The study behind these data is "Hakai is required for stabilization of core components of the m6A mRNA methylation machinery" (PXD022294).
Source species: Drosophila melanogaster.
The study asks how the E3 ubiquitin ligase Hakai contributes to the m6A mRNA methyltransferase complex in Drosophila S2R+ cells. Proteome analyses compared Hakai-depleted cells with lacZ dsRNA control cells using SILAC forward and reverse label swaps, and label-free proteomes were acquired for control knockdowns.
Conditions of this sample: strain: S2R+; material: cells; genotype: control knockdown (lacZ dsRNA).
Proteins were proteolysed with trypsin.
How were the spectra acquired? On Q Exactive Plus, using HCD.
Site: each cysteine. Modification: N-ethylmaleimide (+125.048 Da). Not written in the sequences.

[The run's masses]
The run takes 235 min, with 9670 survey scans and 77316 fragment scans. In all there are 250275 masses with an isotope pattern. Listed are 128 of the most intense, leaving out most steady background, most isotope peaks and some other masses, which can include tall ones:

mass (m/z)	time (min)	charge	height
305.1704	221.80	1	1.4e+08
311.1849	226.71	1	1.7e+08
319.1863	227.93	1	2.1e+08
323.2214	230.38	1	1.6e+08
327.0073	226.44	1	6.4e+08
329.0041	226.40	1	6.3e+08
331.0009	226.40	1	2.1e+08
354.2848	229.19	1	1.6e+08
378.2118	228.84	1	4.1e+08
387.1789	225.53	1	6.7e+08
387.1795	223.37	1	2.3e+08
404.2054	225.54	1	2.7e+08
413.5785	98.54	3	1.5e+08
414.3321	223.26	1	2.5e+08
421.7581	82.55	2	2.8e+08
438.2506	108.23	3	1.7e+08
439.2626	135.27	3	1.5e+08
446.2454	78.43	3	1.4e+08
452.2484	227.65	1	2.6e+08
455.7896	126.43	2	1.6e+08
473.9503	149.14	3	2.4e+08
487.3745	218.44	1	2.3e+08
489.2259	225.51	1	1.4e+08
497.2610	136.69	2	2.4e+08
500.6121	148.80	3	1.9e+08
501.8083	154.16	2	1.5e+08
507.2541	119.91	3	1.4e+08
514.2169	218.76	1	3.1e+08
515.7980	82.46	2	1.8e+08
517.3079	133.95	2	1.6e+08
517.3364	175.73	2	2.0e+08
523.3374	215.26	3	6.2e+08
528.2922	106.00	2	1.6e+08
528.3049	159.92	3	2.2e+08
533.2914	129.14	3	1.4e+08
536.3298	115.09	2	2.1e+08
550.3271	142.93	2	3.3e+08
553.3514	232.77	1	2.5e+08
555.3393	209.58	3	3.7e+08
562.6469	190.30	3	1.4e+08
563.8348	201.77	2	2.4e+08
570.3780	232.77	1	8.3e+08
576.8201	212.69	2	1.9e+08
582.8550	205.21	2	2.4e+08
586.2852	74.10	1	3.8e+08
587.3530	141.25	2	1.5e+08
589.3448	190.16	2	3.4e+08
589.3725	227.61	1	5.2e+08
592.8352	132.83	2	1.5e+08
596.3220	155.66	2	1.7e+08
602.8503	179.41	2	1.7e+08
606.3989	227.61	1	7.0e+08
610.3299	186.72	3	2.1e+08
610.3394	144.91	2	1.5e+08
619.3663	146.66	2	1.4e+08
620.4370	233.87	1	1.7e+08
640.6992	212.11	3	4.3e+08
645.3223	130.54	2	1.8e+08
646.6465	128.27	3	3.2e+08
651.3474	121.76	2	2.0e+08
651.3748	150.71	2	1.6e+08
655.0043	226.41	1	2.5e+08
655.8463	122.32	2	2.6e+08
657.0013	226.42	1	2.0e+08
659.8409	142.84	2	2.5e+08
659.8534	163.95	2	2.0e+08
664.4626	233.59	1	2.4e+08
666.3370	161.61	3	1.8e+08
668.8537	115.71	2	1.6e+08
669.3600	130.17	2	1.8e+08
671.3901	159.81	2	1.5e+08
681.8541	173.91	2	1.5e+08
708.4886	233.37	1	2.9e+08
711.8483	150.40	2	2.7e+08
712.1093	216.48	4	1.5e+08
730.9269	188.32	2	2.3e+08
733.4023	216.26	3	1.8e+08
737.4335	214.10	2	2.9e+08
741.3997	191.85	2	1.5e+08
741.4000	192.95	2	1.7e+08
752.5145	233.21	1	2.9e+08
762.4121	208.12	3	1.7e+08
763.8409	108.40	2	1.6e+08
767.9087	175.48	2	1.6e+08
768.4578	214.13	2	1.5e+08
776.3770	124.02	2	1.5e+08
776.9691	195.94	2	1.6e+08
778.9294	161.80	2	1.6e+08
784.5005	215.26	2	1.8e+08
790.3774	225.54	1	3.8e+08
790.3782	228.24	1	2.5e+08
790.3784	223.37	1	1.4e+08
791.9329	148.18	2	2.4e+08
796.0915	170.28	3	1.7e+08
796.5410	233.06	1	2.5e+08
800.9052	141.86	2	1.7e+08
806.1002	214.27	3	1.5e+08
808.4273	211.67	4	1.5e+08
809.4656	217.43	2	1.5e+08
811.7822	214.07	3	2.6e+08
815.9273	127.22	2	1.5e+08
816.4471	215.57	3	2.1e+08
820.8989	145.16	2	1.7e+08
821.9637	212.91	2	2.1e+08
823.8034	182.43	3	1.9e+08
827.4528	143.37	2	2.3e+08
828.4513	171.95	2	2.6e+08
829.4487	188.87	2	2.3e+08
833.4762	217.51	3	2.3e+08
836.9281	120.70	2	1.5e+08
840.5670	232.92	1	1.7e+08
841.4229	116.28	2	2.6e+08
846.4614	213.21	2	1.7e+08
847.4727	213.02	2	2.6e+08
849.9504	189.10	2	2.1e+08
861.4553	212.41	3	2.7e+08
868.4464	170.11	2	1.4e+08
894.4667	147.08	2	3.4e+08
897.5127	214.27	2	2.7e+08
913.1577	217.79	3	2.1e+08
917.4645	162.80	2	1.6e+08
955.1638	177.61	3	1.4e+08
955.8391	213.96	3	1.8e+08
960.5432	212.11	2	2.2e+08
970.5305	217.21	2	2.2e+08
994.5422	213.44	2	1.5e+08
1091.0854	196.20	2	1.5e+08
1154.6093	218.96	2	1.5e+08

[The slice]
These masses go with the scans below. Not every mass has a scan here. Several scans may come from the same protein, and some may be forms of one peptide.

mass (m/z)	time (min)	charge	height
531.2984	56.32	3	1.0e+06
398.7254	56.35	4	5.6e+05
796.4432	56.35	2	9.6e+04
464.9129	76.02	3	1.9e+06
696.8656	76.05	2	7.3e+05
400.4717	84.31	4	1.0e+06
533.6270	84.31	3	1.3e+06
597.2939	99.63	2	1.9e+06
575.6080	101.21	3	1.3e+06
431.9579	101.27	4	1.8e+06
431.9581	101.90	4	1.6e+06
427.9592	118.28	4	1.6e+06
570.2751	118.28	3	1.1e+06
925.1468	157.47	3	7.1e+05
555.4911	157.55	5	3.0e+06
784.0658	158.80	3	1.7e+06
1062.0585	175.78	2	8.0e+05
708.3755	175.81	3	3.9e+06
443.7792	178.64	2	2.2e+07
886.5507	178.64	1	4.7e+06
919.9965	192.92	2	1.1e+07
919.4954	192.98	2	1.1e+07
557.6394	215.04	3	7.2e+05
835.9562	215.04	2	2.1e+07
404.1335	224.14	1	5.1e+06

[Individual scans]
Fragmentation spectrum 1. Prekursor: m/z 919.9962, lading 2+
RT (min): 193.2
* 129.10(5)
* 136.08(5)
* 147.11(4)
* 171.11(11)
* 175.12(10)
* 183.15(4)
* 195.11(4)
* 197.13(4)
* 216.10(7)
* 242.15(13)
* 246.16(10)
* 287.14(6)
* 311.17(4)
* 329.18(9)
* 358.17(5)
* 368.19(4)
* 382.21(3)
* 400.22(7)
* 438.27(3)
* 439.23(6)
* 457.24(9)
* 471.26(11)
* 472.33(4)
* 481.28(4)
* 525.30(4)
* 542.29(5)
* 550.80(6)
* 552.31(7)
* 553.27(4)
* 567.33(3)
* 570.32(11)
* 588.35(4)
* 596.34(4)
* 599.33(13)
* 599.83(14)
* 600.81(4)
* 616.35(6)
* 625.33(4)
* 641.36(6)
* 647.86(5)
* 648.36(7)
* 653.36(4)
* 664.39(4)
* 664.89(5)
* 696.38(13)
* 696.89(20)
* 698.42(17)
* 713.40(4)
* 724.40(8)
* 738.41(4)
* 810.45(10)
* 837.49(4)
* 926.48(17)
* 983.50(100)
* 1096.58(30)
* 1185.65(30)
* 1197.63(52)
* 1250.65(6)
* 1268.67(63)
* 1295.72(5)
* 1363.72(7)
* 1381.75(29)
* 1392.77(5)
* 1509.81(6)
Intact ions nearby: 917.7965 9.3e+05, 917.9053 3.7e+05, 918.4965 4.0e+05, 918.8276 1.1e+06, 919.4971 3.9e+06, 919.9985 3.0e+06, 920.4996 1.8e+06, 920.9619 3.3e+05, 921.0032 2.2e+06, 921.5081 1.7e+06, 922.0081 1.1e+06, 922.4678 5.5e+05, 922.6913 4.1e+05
Putative IDs: {"VAASQLATLGCPELIAR picked at isotope +1": "99%"}
Peak labels:
983.50  y8
1268.67  y11
1197.63  y10
1096.58  y9
1381.75  y12
698.42  y6
926.48  y7
242.15  b3
570.32  b6
171.11  b2
246.16  y2
175.12  y1
457.24  b5
329.18  b4
724.40  b8-18
216.10  internal-SQ
400.22  internal-ASQL
552.31  b6-18
439.23  b5-18
641.36  b7
1509.81  y13
287.14  internal-ASQ
358.17  internal-AASQ
837.49  b9-18
472.33  y4
311.17  b4-18

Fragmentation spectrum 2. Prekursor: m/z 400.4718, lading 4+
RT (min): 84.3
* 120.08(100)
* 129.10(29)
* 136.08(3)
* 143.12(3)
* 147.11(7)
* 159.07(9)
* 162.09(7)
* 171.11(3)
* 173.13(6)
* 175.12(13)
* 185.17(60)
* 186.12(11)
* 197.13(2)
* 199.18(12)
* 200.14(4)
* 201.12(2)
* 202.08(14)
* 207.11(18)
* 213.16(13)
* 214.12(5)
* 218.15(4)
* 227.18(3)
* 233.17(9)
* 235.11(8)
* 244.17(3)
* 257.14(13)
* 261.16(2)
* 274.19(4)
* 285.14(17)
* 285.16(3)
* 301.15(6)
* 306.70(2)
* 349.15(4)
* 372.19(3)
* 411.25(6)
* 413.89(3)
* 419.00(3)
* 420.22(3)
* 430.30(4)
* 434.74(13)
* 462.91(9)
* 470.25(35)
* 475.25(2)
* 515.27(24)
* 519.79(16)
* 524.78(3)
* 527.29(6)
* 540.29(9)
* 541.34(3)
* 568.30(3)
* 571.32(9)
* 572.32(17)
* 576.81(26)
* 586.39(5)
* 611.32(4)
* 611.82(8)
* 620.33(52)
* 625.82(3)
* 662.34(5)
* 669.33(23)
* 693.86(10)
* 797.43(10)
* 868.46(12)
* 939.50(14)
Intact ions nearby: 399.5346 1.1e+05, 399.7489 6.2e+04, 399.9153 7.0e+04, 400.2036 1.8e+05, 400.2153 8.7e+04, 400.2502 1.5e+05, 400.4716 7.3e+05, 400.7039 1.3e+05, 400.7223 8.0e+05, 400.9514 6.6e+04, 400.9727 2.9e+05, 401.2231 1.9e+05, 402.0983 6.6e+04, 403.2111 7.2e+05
Putative IDs: {"VIFSNVAAKEEHVR": "99%"}
Peak labels:
120.08  imm. F
185.17  a2
620.33  y11^2
470.25  y8^2
576.81  y10^2
669.33  y5
207.11  internal-FS-28
519.79  y9^2
939.50  y8
202.08  internal-SN
175.12  y1
434.74  y7^2
213.16  b2
868.46  y7
186.12  internal-NV-28
797.43  y6
693.86  y12^2
540.29  y4
233.17  internal-IF-28
462.91  y12^3
235.11  internal-FS
611.82  y11-17^2
301.15  internal-SNV
411.25  y3
214.12  internal-NV
274.19  y2
349.15  internal-FSN
200.14  internal-AK
611.32  y11-18^2
171.11  internal-VA
143.12  internal-VA-28
568.30  y10-17^2
372.19  internal-SNVA
285.16  internal-NVA
413.89  y11^3
261.16  internal-IF

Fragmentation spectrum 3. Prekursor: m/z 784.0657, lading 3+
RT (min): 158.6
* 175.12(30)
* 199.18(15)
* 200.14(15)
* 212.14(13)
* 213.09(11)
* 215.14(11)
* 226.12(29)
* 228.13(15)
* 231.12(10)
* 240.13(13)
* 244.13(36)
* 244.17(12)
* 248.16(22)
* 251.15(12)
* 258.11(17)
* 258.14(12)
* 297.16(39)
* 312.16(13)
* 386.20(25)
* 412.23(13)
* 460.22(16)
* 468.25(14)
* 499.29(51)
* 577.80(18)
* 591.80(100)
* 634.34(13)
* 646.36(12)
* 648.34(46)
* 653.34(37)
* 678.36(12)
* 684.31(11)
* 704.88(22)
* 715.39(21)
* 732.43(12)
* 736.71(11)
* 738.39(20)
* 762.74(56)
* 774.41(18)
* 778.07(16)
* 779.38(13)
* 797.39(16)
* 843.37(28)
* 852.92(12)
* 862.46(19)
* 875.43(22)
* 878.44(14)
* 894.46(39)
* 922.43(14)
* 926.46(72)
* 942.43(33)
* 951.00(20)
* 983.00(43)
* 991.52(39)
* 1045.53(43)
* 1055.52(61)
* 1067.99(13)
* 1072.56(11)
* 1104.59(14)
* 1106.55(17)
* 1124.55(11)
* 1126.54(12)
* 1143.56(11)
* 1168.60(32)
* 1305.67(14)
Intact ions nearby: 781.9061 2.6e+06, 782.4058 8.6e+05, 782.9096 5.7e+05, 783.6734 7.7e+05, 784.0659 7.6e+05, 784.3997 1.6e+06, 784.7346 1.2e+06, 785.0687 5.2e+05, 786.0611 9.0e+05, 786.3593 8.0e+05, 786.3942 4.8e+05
Putative IDs: {"AADKIFNDGIHILVNM[Oxidation]NGYTK": "99%"}
Peak labels:
591.80  b11^2
926.46  y16^2
1055.52  y9
762.74  parent-64^3
499.29  b5
648.34  b12^2
983.00  y17^2
1045.53  b10
991.52  y9-64
894.46  y16-64^2
653.34  y11^2
244.13  internal-DK
942.43  y8
1168.60  y10
843.37  y7
386.20  b4
875.43  b8
704.88  b13^2
248.16  y2
738.39  y13^2
951.00  y17-64^2
258.11  b3
778.07  parent-18^3
468.25  y4
878.44  y8-64
1305.67  y11
646.36  b6
852.92  y15^2
251.15  internal-IH
736.71  y19^3

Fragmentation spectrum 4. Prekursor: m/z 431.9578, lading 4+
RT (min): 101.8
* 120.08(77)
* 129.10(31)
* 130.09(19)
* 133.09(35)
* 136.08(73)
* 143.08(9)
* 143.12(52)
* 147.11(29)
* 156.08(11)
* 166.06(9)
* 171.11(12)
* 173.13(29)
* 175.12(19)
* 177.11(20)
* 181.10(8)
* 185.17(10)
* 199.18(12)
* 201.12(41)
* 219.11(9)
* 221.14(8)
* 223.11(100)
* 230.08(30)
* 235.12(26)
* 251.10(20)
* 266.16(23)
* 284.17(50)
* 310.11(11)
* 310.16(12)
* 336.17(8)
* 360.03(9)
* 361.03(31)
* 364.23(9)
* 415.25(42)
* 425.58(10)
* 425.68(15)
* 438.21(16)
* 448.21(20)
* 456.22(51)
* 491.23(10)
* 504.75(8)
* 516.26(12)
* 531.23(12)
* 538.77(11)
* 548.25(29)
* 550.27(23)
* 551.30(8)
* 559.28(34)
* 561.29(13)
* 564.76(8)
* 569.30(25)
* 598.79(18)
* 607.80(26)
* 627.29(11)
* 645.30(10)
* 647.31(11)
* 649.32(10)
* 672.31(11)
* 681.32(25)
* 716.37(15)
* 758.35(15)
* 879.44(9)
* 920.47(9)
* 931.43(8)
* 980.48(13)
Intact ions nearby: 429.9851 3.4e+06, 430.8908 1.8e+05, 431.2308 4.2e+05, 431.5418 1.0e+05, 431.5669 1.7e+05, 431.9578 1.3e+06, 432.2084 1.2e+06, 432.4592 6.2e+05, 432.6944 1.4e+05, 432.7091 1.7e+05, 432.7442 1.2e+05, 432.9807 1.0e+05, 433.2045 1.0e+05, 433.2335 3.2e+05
Putative IDs: {"LSYM[Oxidation]PHTYFIGDHK": "99%"}
Peak labels:
223.11  internal-SY-28
120.08  imm. F
136.08  imm. Y
143.12  internal-IG-28
456.22  y4
284.17  y2
201.12  b2
559.28  y9^2
129.10  y1-18
147.11  y1
173.13  a2
235.12  internal-PH
607.80  y10^2
681.32  y11^2
569.30  y5
550.27  y9-18^2
266.16  y2-18
251.10  internal-SY
130.09  y1-17
598.79  y10-18^2
438.21  y4-18
716.37  y6
980.48  y8
171.11  internal-IG
672.31  y11-18^2
310.11  internal-GDH
649.32  y11-64^2
879.44  y7
336.17  internal-PHT
551.30  y5-18

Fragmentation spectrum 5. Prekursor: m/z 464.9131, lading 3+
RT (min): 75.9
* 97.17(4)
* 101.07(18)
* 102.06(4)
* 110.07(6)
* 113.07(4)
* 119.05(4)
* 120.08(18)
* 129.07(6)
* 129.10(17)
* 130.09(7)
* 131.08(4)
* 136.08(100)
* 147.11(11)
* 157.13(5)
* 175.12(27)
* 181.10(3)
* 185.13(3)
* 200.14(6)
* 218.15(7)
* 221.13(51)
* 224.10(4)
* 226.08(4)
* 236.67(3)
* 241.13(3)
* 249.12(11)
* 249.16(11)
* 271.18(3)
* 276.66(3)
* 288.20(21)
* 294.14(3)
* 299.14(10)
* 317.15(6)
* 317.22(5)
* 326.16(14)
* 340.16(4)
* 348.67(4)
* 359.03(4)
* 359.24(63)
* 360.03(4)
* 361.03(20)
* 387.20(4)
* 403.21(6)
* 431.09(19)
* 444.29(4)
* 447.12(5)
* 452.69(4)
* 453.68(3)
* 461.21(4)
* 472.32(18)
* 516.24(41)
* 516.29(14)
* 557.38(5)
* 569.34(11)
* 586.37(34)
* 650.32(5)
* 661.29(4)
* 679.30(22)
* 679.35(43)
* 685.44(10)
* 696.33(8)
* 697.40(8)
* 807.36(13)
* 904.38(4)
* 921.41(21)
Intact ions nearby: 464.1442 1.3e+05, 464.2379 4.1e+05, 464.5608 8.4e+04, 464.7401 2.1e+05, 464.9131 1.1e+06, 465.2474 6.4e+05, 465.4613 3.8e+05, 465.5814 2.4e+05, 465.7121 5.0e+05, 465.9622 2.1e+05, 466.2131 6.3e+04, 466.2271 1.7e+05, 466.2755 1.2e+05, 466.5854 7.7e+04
Putative IDs: {"TREEYQNIAIR": "99%"}
Peak labels:
136.08  imm. Y
359.24  y3
516.24  b4
586.37  y5
175.12  y1
679.30  b5
921.41  b7
288.20  y2
101.07  imm. Q
472.32  y4
807.36  b6
569.34  y5-17
697.40  y6-17
157.13  internal-IA-28
102.06  imm. E
387.20  b3
661.29  b5-18
452.69  b7-17^2
340.16  b5^2
904.38  b7-17
461.21  b7^2
271.18  y2-17
185.13  internal-IA
241.13  b2-17
236.67  y4^2

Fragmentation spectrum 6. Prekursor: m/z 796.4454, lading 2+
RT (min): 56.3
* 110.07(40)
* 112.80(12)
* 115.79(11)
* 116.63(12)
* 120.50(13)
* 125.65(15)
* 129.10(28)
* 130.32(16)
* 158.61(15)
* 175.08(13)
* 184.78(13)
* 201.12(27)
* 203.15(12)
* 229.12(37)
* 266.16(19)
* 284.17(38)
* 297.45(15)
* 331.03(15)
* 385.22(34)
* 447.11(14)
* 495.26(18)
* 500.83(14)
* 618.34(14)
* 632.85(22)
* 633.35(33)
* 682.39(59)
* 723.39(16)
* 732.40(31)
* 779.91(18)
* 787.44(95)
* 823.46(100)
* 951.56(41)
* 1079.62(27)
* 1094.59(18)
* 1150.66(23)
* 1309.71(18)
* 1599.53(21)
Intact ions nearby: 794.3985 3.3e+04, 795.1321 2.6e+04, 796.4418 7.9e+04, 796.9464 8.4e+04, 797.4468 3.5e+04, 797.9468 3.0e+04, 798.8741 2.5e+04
Putative IDs: {"EVVNAQKPVEITHK": "99%"}
Peak labels:
823.46  y7
787.44  parent-18^2
682.39  y12^2
951.56  y8
110.07  imm. H
284.17  y2
229.12  b2
385.22  y3
633.35  y11^2 isotope
129.10  y1-18
201.12  a2
1079.62  y9
1150.66  y10
632.85  y11^2
266.16  y2-18
1094.59  b10
495.26  b5-18
723.39  b13^2

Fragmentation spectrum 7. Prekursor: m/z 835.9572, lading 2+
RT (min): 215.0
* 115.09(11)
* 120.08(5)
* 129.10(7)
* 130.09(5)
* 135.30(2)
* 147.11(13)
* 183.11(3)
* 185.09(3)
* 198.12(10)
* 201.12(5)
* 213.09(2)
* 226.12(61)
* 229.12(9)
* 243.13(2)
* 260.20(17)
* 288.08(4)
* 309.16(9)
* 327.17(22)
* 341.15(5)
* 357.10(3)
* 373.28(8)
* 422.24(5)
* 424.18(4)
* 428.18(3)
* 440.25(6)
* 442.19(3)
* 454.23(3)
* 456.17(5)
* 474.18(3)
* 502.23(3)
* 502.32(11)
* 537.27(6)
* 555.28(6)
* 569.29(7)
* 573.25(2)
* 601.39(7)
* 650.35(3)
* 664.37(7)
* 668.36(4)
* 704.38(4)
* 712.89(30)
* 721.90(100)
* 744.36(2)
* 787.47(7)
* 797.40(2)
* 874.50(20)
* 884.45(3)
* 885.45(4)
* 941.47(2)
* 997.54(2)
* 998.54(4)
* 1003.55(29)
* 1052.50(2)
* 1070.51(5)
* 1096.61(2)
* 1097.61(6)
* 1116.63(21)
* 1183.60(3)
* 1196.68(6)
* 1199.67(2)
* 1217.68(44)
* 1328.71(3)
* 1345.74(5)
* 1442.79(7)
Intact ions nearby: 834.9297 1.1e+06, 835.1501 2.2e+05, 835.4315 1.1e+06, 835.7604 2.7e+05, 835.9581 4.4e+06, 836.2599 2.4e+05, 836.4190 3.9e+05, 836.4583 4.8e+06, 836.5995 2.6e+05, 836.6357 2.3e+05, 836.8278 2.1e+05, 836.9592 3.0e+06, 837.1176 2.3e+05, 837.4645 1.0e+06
Putative IDs: {"IDPQTLESWVEILK": "99%"}
Peak labels:
721.90  y12^2
226.12  internal-PQ
1217.68  y10
712.89  y12-18^2
1003.55  y8
327.17  internal-PQT
1116.63  y9
874.50  y7
260.20  y2
147.11  y1
502.32  y4
198.12  internal-PQ-28
309.16  internal-PQT-18
229.12  b2
373.28  y3
569.29  internal-PQTLE
601.39  y5
787.47  y6
129.10  y1-18
1442.79  y12
664.37  y11-18^2
555.28  b5
440.25  internal-PQTL
537.27  b5-18
130.09  y1-17
341.15  internal-DPQ
201.12  a2
1070.51  b9
1345.74  y11
668.36  b6
650.35  b6-18
1328.71  y11-17
442.19  internal-DPQT
454.23  b4
502.23  internal-ESWV
185.09  internal-DP-28
213.09  internal-DP
1199.67  y10-18
1052.50  b9-18
243.13  internal-LE
797.40  b7

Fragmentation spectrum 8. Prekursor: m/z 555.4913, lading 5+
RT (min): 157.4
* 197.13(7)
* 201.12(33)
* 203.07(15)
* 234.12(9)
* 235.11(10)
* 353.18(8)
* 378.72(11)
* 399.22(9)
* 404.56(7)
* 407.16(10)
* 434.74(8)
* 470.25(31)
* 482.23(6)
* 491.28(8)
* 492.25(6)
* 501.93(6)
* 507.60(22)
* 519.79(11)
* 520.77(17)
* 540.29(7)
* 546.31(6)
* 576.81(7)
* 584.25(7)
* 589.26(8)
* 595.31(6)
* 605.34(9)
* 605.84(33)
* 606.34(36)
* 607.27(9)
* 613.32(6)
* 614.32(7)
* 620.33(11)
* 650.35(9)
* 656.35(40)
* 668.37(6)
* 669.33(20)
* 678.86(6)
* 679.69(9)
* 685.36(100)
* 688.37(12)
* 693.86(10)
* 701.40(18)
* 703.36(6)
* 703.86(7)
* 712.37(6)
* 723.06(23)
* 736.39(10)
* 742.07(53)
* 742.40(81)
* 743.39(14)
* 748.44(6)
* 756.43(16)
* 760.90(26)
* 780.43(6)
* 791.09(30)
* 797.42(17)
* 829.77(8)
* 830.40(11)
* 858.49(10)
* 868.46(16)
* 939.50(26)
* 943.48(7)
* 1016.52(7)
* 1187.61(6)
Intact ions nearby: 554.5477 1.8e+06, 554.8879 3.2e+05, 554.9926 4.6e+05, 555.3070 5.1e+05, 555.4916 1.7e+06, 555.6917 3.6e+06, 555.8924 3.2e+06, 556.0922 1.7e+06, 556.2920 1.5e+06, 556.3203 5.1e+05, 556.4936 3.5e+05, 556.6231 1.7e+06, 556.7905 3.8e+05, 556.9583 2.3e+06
Relative to scan 2, this peptide measures about 1174.56 Da heavier. The peaks in common include that scan's y7, y7^2, y8, y8^2, y9^2, y10^2, y11^2 and y12^2.
Putative IDs: {"TVSDFGISPDRVIFSNVAAKEEHVR": "99%"}
Peak labels:
685.36  y18^3
742.40  y20^3 isotope
742.07  y20^3
656.35  y17^3
201.12  b2
470.25  y8^2
791.09  y21^3
939.50  y8
723.06  y19^3
669.33  y5
797.42  y6
868.46  y7
203.07  internal-SD
519.79  y9^2
620.33  y11^2
693.86  y12^2
235.11  internal-FS
407.16  internal-SDFG
399.22  y6^2
607.27  b6
434.74  y7^2
589.26  b6-18
540.29  y4
576.81  y10^2

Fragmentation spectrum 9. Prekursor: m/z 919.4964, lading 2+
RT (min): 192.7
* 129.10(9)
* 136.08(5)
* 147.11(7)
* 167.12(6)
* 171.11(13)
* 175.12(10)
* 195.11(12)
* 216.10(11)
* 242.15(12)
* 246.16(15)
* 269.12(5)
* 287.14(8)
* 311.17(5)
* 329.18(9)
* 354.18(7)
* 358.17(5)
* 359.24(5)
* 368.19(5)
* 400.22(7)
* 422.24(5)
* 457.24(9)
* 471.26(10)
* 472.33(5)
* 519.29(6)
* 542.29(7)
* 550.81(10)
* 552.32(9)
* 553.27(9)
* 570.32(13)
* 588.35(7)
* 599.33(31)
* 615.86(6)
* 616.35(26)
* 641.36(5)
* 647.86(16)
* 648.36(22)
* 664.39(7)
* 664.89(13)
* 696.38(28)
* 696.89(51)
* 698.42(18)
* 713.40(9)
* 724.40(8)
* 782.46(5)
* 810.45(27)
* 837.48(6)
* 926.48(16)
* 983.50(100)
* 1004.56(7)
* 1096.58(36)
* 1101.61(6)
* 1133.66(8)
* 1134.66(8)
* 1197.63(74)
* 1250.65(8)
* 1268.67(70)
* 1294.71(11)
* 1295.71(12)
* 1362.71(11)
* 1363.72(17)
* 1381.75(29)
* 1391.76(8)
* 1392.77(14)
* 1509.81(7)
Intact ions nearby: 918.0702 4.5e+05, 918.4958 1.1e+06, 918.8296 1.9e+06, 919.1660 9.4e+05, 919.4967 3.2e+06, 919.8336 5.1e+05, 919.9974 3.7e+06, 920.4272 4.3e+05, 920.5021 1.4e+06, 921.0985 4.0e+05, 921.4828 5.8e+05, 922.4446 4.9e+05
Putative IDs: {"VAASQLATLGCPELIAR": "99%"}
Peak labels:
983.50  y8
1197.63  y10
1268.67  y11
1096.58  y9
1381.75  y12
698.42  y6
926.48  y7
246.16  y2
171.11  b2
570.32  b6
242.15  b3
216.10  internal-SQ
175.12  y1
329.18  b4
457.24  b5
552.32  b6-18
724.40  b8-18
287.14  internal-ASQ
1250.65  y11-18
400.22  internal-ASQL
1509.81  y13
837.48  b9-18
472.33  y4
641.36  b7
311.17  b4-18
269.12  internal-ASQ-18
359.24  y3
358.17  internal-AASQ

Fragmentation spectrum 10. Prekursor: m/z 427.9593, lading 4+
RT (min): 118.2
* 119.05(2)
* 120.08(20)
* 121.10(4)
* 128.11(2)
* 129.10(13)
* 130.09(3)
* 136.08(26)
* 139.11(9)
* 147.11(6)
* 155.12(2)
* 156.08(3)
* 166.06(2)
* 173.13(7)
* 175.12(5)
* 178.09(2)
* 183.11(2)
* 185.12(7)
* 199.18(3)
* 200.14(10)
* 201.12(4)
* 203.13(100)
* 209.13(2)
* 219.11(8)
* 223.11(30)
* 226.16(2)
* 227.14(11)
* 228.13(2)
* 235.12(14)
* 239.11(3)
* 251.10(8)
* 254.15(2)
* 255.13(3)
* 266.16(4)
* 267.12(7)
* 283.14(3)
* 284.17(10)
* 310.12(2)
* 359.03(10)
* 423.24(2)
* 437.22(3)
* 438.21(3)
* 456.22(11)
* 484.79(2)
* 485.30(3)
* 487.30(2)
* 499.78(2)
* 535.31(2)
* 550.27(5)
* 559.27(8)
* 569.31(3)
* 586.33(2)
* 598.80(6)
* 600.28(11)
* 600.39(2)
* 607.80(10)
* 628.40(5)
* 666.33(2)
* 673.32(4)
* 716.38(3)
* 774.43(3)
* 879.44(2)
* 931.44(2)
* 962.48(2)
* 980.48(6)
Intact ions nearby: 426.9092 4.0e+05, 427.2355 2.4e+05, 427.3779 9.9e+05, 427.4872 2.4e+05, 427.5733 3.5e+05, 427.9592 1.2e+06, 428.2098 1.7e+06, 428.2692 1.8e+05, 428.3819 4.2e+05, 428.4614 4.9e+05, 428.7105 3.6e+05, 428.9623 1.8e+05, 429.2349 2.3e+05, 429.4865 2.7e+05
Relative to scan 4, this peptide measures about 15.99 Da lighter. The peaks in common include scan 4's y2, y4, y5, y6, y7, y8, y9^2 and y10^2. Shifted by that mass, divided by the ion's charge: that scan's y11^2 to 673.32.
Putative IDs: {"LSYMPHTYFIGDHK": "99%"}
Peak labels:
136.08  imm. Y
120.08  imm. F
129.10  y1-18
456.22  y4
284.17  y2
607.80  y10^2
559.27  y9^2
173.13  a2
147.11  y1
980.48  y8
598.80  y10-18^2
550.27  y9-18^2
673.32  y11^2
266.16  y2-18
201.12  b2
130.09  y1-17
438.21  y4-18
569.31  y5
716.38  y6
879.44  y7
310.12  internal-GDH
183.11  b2-18
962.48  y8-18

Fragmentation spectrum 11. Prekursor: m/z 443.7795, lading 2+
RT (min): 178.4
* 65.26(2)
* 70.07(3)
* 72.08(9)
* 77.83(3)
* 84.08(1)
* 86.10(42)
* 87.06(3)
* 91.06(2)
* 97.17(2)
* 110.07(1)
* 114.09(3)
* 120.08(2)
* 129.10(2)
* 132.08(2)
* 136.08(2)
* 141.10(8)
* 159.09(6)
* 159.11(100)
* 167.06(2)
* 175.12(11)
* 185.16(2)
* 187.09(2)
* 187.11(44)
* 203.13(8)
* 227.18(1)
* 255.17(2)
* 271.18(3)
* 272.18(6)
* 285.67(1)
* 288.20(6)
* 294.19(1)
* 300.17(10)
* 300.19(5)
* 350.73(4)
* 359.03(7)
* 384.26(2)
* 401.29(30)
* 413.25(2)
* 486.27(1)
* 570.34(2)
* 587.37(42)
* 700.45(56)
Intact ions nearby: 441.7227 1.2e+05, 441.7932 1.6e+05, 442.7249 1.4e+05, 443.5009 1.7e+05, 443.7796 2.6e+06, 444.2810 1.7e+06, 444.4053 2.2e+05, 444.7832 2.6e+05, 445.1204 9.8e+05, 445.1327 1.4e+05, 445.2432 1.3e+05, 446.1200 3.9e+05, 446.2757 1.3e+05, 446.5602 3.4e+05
Putative IDs: {"SVLWLLR": "99%"}
Peak labels:
159.11  a2
700.45  y5
187.11  b2
587.37  y4
86.10  imm. L/I
401.29  y3
175.12  y1
300.17  internal-LW
72.08  imm. V
272.18  internal-LW-28
159.09  imm. W
288.20  y2
300.19  b3
350.73  y5^2
271.18  y2-17
413.25  internal-LWL
384.26  y3-17
570.34  y4-17
294.19  y4^2
227.18  internal-LL
285.67  y4-17^2
486.27  b4

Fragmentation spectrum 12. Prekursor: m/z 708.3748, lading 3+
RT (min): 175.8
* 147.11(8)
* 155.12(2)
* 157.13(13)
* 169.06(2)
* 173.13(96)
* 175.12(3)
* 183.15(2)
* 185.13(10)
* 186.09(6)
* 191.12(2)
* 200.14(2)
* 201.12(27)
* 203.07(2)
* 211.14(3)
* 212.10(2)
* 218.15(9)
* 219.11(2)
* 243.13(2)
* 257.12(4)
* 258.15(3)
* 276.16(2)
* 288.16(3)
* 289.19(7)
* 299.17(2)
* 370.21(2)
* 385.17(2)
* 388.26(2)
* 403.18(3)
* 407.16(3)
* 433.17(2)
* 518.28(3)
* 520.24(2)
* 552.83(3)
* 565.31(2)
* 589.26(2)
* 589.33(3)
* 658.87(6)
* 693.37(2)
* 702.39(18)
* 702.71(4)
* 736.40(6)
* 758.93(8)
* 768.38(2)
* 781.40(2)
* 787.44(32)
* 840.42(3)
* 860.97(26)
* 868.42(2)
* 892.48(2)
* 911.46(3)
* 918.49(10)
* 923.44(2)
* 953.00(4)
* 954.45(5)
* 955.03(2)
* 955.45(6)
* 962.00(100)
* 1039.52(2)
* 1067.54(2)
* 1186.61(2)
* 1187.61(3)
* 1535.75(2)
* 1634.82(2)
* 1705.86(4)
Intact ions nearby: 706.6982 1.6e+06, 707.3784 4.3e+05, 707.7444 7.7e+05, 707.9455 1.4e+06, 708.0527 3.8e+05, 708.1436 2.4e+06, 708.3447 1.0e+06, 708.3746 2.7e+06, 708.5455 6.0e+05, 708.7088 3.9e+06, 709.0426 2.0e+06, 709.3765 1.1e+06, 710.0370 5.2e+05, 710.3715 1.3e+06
Against scan 8, this peptide measures about 650.32 Da lighter. The peaks in common include that scan's b2. Moved by the same mass: that scan's y6 to 147.11 (y1 here), y7 to 218.15 (y2 here), y8 to 289.19 (y3 here).
Putative IDs: {"TVSDFGISPDRVIFSNVAAK": "99%"}
Peak labels:
962.00  y18^2
173.13  a2
787.44  y15^2
201.12  b2
860.97  y16^2
702.39  y13^2
918.49  y17^2
218.15  y2
147.11  y1
758.93  y14^2
289.19  y3
658.87  y12^2
736.40  y7
953.00  y18-18^2
702.71  parent-17^3
403.18  b4
288.16  b3
407.16  internal-SDFG
552.83  y10^2
258.15  internal-GIS
589.33  y6
200.14  y2-18
203.07  internal-SD
388.26  y4
589.26  b6-18
385.17  b4-18

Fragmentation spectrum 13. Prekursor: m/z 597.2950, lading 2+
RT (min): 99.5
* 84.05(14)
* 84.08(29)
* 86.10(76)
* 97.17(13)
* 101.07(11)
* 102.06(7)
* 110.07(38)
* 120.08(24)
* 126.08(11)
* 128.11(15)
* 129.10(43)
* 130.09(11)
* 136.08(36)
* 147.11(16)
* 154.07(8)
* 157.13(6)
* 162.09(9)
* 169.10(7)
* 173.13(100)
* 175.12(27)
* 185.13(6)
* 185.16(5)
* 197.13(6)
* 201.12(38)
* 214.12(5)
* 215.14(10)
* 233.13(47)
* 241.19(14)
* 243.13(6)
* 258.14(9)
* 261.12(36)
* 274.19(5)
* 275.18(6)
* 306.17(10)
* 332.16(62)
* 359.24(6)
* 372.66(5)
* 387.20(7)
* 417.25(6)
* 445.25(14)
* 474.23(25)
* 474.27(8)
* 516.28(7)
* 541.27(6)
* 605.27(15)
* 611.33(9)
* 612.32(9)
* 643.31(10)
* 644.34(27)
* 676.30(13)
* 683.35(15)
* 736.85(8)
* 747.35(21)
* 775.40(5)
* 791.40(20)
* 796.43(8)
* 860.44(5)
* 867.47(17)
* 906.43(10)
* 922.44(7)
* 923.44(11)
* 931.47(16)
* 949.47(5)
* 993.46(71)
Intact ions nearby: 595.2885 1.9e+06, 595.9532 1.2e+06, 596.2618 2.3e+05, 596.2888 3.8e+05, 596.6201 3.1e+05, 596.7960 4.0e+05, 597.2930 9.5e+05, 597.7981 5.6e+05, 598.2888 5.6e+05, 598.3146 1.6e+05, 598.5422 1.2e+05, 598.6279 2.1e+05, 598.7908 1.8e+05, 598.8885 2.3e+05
Putative IDs: {"TVSDFGISPDR": "99%"}
Peak labels:
173.13  a2
86.10  imm. L/I
993.46  y9
201.12  b2
644.34  y6
175.12  y1
474.23  y4
120.08  imm. F
791.40  y7
906.43  y8
258.14  internal-GIS
387.20  y3

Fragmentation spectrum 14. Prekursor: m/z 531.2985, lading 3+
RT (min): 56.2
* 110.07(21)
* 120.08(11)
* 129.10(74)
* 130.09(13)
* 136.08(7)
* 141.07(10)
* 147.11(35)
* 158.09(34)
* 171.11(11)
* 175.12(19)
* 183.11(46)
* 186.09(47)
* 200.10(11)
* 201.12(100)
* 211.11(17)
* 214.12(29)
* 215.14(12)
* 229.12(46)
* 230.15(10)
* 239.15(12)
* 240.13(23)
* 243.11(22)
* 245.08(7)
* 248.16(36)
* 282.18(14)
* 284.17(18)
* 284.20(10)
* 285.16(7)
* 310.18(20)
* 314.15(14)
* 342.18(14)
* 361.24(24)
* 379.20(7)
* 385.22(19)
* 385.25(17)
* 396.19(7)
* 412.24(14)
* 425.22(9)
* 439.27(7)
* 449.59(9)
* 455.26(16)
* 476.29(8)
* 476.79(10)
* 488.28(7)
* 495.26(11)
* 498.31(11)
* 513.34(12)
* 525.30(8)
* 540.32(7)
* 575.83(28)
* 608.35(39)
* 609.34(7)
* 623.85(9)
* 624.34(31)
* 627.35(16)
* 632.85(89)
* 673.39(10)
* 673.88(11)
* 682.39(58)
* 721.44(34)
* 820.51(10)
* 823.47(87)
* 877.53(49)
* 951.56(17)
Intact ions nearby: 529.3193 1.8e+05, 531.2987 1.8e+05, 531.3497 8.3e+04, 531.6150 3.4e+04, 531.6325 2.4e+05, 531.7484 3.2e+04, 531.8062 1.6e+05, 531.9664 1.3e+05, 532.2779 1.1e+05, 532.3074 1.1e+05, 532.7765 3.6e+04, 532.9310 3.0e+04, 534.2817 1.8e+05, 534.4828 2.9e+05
The same neutral mass as scan 6, at another charge and at about the same time. Shared peaks include that scan's b2, y2, y3, y7, y8, y11^2 and y12^2.
Putative IDs: {"EVVNAQKPVEITHK": "99%"}
Peak labels:
201.12  a2
632.85  y11^2
823.47  y7
129.10  y1-18
682.39  y12^2
186.09  internal-NA
229.12  b2
147.11  y1
158.09  internal-NA-28
624.34  y11-17^2
214.12  internal-VN
575.83  y10^2
110.07  imm. H
310.18  b3-18
385.22  y3
284.17  y2
951.56  y8
211.11  b2-18
455.26  y12^3
627.35  y5
314.15  internal-NAQ
412.24  y7^2
130.09  y1-17
215.14  internal-IT
495.26  b5-18
498.31  y4
673.88  y12-17^2
200.10  internal-AQ
673.39  y12-18^2
623.85  y11-18^2
525.30  parent-18^3
476.29  y8^2
285.16  internal-VNA
609.34  y5-18
540.32  y9^2
488.28  y13^3

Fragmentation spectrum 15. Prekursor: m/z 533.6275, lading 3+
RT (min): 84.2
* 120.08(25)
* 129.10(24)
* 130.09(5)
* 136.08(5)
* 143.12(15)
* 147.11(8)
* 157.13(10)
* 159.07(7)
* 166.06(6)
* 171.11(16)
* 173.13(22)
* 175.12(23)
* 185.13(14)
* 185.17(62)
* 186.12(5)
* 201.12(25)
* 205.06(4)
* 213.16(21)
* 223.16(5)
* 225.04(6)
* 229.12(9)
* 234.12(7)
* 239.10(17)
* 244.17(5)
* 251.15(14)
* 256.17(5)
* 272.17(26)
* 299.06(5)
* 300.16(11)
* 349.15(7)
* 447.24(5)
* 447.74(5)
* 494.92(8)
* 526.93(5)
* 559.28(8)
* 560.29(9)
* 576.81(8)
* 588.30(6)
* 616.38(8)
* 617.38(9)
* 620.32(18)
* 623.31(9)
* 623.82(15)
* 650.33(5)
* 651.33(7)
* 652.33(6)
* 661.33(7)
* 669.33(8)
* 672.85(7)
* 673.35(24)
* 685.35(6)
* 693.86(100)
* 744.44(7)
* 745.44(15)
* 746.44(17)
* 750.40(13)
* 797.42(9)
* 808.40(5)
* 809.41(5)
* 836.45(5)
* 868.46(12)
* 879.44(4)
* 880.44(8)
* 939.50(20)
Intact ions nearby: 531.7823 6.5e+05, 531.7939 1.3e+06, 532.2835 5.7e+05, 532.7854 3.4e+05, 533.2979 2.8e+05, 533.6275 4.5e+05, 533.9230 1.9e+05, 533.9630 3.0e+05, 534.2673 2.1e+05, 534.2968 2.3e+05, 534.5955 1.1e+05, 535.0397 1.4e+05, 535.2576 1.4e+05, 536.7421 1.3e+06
Same neutral mass as scan 2, at another charge and at about the same time. Recurring here: that scan's y1, y5, y6, y7, y8, y10^2, y11^2 and y12^2.
Putative IDs: {"VIFSNVAAKEEHVR": "99%"}
Peak labels:
693.86  y12^2
185.17  a2
120.08  imm. F
175.12  y1
213.16  b2
939.50  y8
620.32  y11^2
171.11  internal-VA
143.12  internal-VA-28
750.40  y13^2
868.46  y7
797.42  y6
576.81  y10^2
669.33  y5
349.15  internal-FSN
685.35  y12-17^2

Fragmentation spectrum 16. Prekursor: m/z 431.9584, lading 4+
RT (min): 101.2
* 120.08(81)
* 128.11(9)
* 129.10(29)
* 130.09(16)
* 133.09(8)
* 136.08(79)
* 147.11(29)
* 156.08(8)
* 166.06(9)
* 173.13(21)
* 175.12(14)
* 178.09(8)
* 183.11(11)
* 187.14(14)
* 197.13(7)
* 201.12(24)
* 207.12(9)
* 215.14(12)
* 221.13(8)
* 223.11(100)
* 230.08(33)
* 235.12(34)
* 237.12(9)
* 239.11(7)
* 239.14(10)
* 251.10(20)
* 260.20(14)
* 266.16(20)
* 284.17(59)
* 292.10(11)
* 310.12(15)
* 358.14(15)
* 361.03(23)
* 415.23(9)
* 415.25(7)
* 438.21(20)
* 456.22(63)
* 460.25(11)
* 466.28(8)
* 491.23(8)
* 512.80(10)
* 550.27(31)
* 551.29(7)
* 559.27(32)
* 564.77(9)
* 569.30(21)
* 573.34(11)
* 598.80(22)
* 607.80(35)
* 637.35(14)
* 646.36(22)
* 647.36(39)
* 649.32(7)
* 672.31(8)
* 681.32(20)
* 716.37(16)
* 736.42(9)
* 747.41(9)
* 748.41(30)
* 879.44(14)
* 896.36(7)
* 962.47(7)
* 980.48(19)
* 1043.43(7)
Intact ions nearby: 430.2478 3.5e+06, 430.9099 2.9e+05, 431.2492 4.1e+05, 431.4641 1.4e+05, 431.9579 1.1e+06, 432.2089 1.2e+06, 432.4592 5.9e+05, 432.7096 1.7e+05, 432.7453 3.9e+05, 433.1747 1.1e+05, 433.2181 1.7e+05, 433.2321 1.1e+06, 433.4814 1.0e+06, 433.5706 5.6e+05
The same precursor as scan 4. Recurring here: that scan's y4, y5, y6, y7, y8, y9^2, y10^2 and y11^2.
Putative IDs: {"LSYM[Oxidation]PHTYFIGDHK": "99%"}
Peak labels:
223.11  internal-SY-28
120.08  imm. F
136.08  imm. Y
456.22  y4
284.17  y2
607.80  y10^2
235.12  internal-PH
559.27  y9^2
550.27  y9-18^2
147.11  y1
129.10  y1-18
201.12  b2
598.80  y10-18^2
569.30  y5
173.13  a2
438.21  y4-18
266.16  y2-18
251.10  internal-SY
681.32  y11^2
980.48  y8
716.37  y6
130.09  y1-17
310.12  internal-GDH
879.44  y7
183.11  b2-18
207.12  internal-PH-28
672.31  y11-18^2
239.11  internal-HT
649.32  y11-64^2
551.29  y5-18
962.47  y8-18

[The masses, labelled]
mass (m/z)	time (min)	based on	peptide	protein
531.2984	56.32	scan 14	EVVNAQKPVEITHK	sxc
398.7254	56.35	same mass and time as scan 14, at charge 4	EVVNAQKPVEITHK	sxc
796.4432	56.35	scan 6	EVVNAQKPVEITHK	sxc
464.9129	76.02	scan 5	TREEYQNIAIR	sxc
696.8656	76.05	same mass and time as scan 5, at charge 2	TREEYQNIAIR	sxc
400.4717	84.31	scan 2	VIFSNVAAKEEHVR	sxc
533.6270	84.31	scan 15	VIFSNVAAKEEHVR	sxc
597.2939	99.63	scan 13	TVSDFGISPDR	sxc
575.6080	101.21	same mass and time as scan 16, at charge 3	LSYM[Oxidation]PHTYFIGDHK	sxc
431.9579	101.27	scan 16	LSYM[Oxidation]PHTYFIGDHK	sxc
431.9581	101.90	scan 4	LSYM[Oxidation]PHTYFIGDHK	sxc
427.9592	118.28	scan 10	LSYMPHTYFIGDHK	sxc
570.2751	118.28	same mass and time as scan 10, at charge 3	LSYMPHTYFIGDHK	sxc
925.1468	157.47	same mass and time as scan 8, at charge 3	TVSDFGISPDRVIFSNVAAKEEHVR	sxc
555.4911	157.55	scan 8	TVSDFGISPDRVIFSNVAAKEEHVR	sxc
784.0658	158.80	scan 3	AADKIFNDGIHILVNM[Oxidation]NGYTK	sxc
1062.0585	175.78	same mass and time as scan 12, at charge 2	TVSDFGISPDRVIFSNVAAK	sxc
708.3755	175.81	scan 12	TVSDFGISPDRVIFSNVAAK	sxc
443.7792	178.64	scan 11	SVLWLLR	sxc
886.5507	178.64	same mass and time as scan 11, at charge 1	SVLWLLR	sxc
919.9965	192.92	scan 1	VAASQLATLGCPELIAR picked at isotope +1	sxc
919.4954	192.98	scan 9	VAASQLATLGCPELIAR	sxc
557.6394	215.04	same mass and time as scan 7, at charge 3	IDPQTLESWVEILK	sxc
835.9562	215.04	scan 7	IDPQTLESWVEILK	sxc
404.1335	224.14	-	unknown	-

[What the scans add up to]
- Scans 1, 2, 3, 4, 5, 6, 7, 8, 9, 10, 11, 12, 13, 14, 15 and 16: 11 peptides of UDP-N-acetylglucosamine--peptide N-acetylglucosaminyltransferase 110 kDa subunit (sxc, Q7KJA9). These scans cover residues 652-672, 724-737, 783-796, 873-886, 891-897, 909-933 and 975-1002 of its 1059 residues.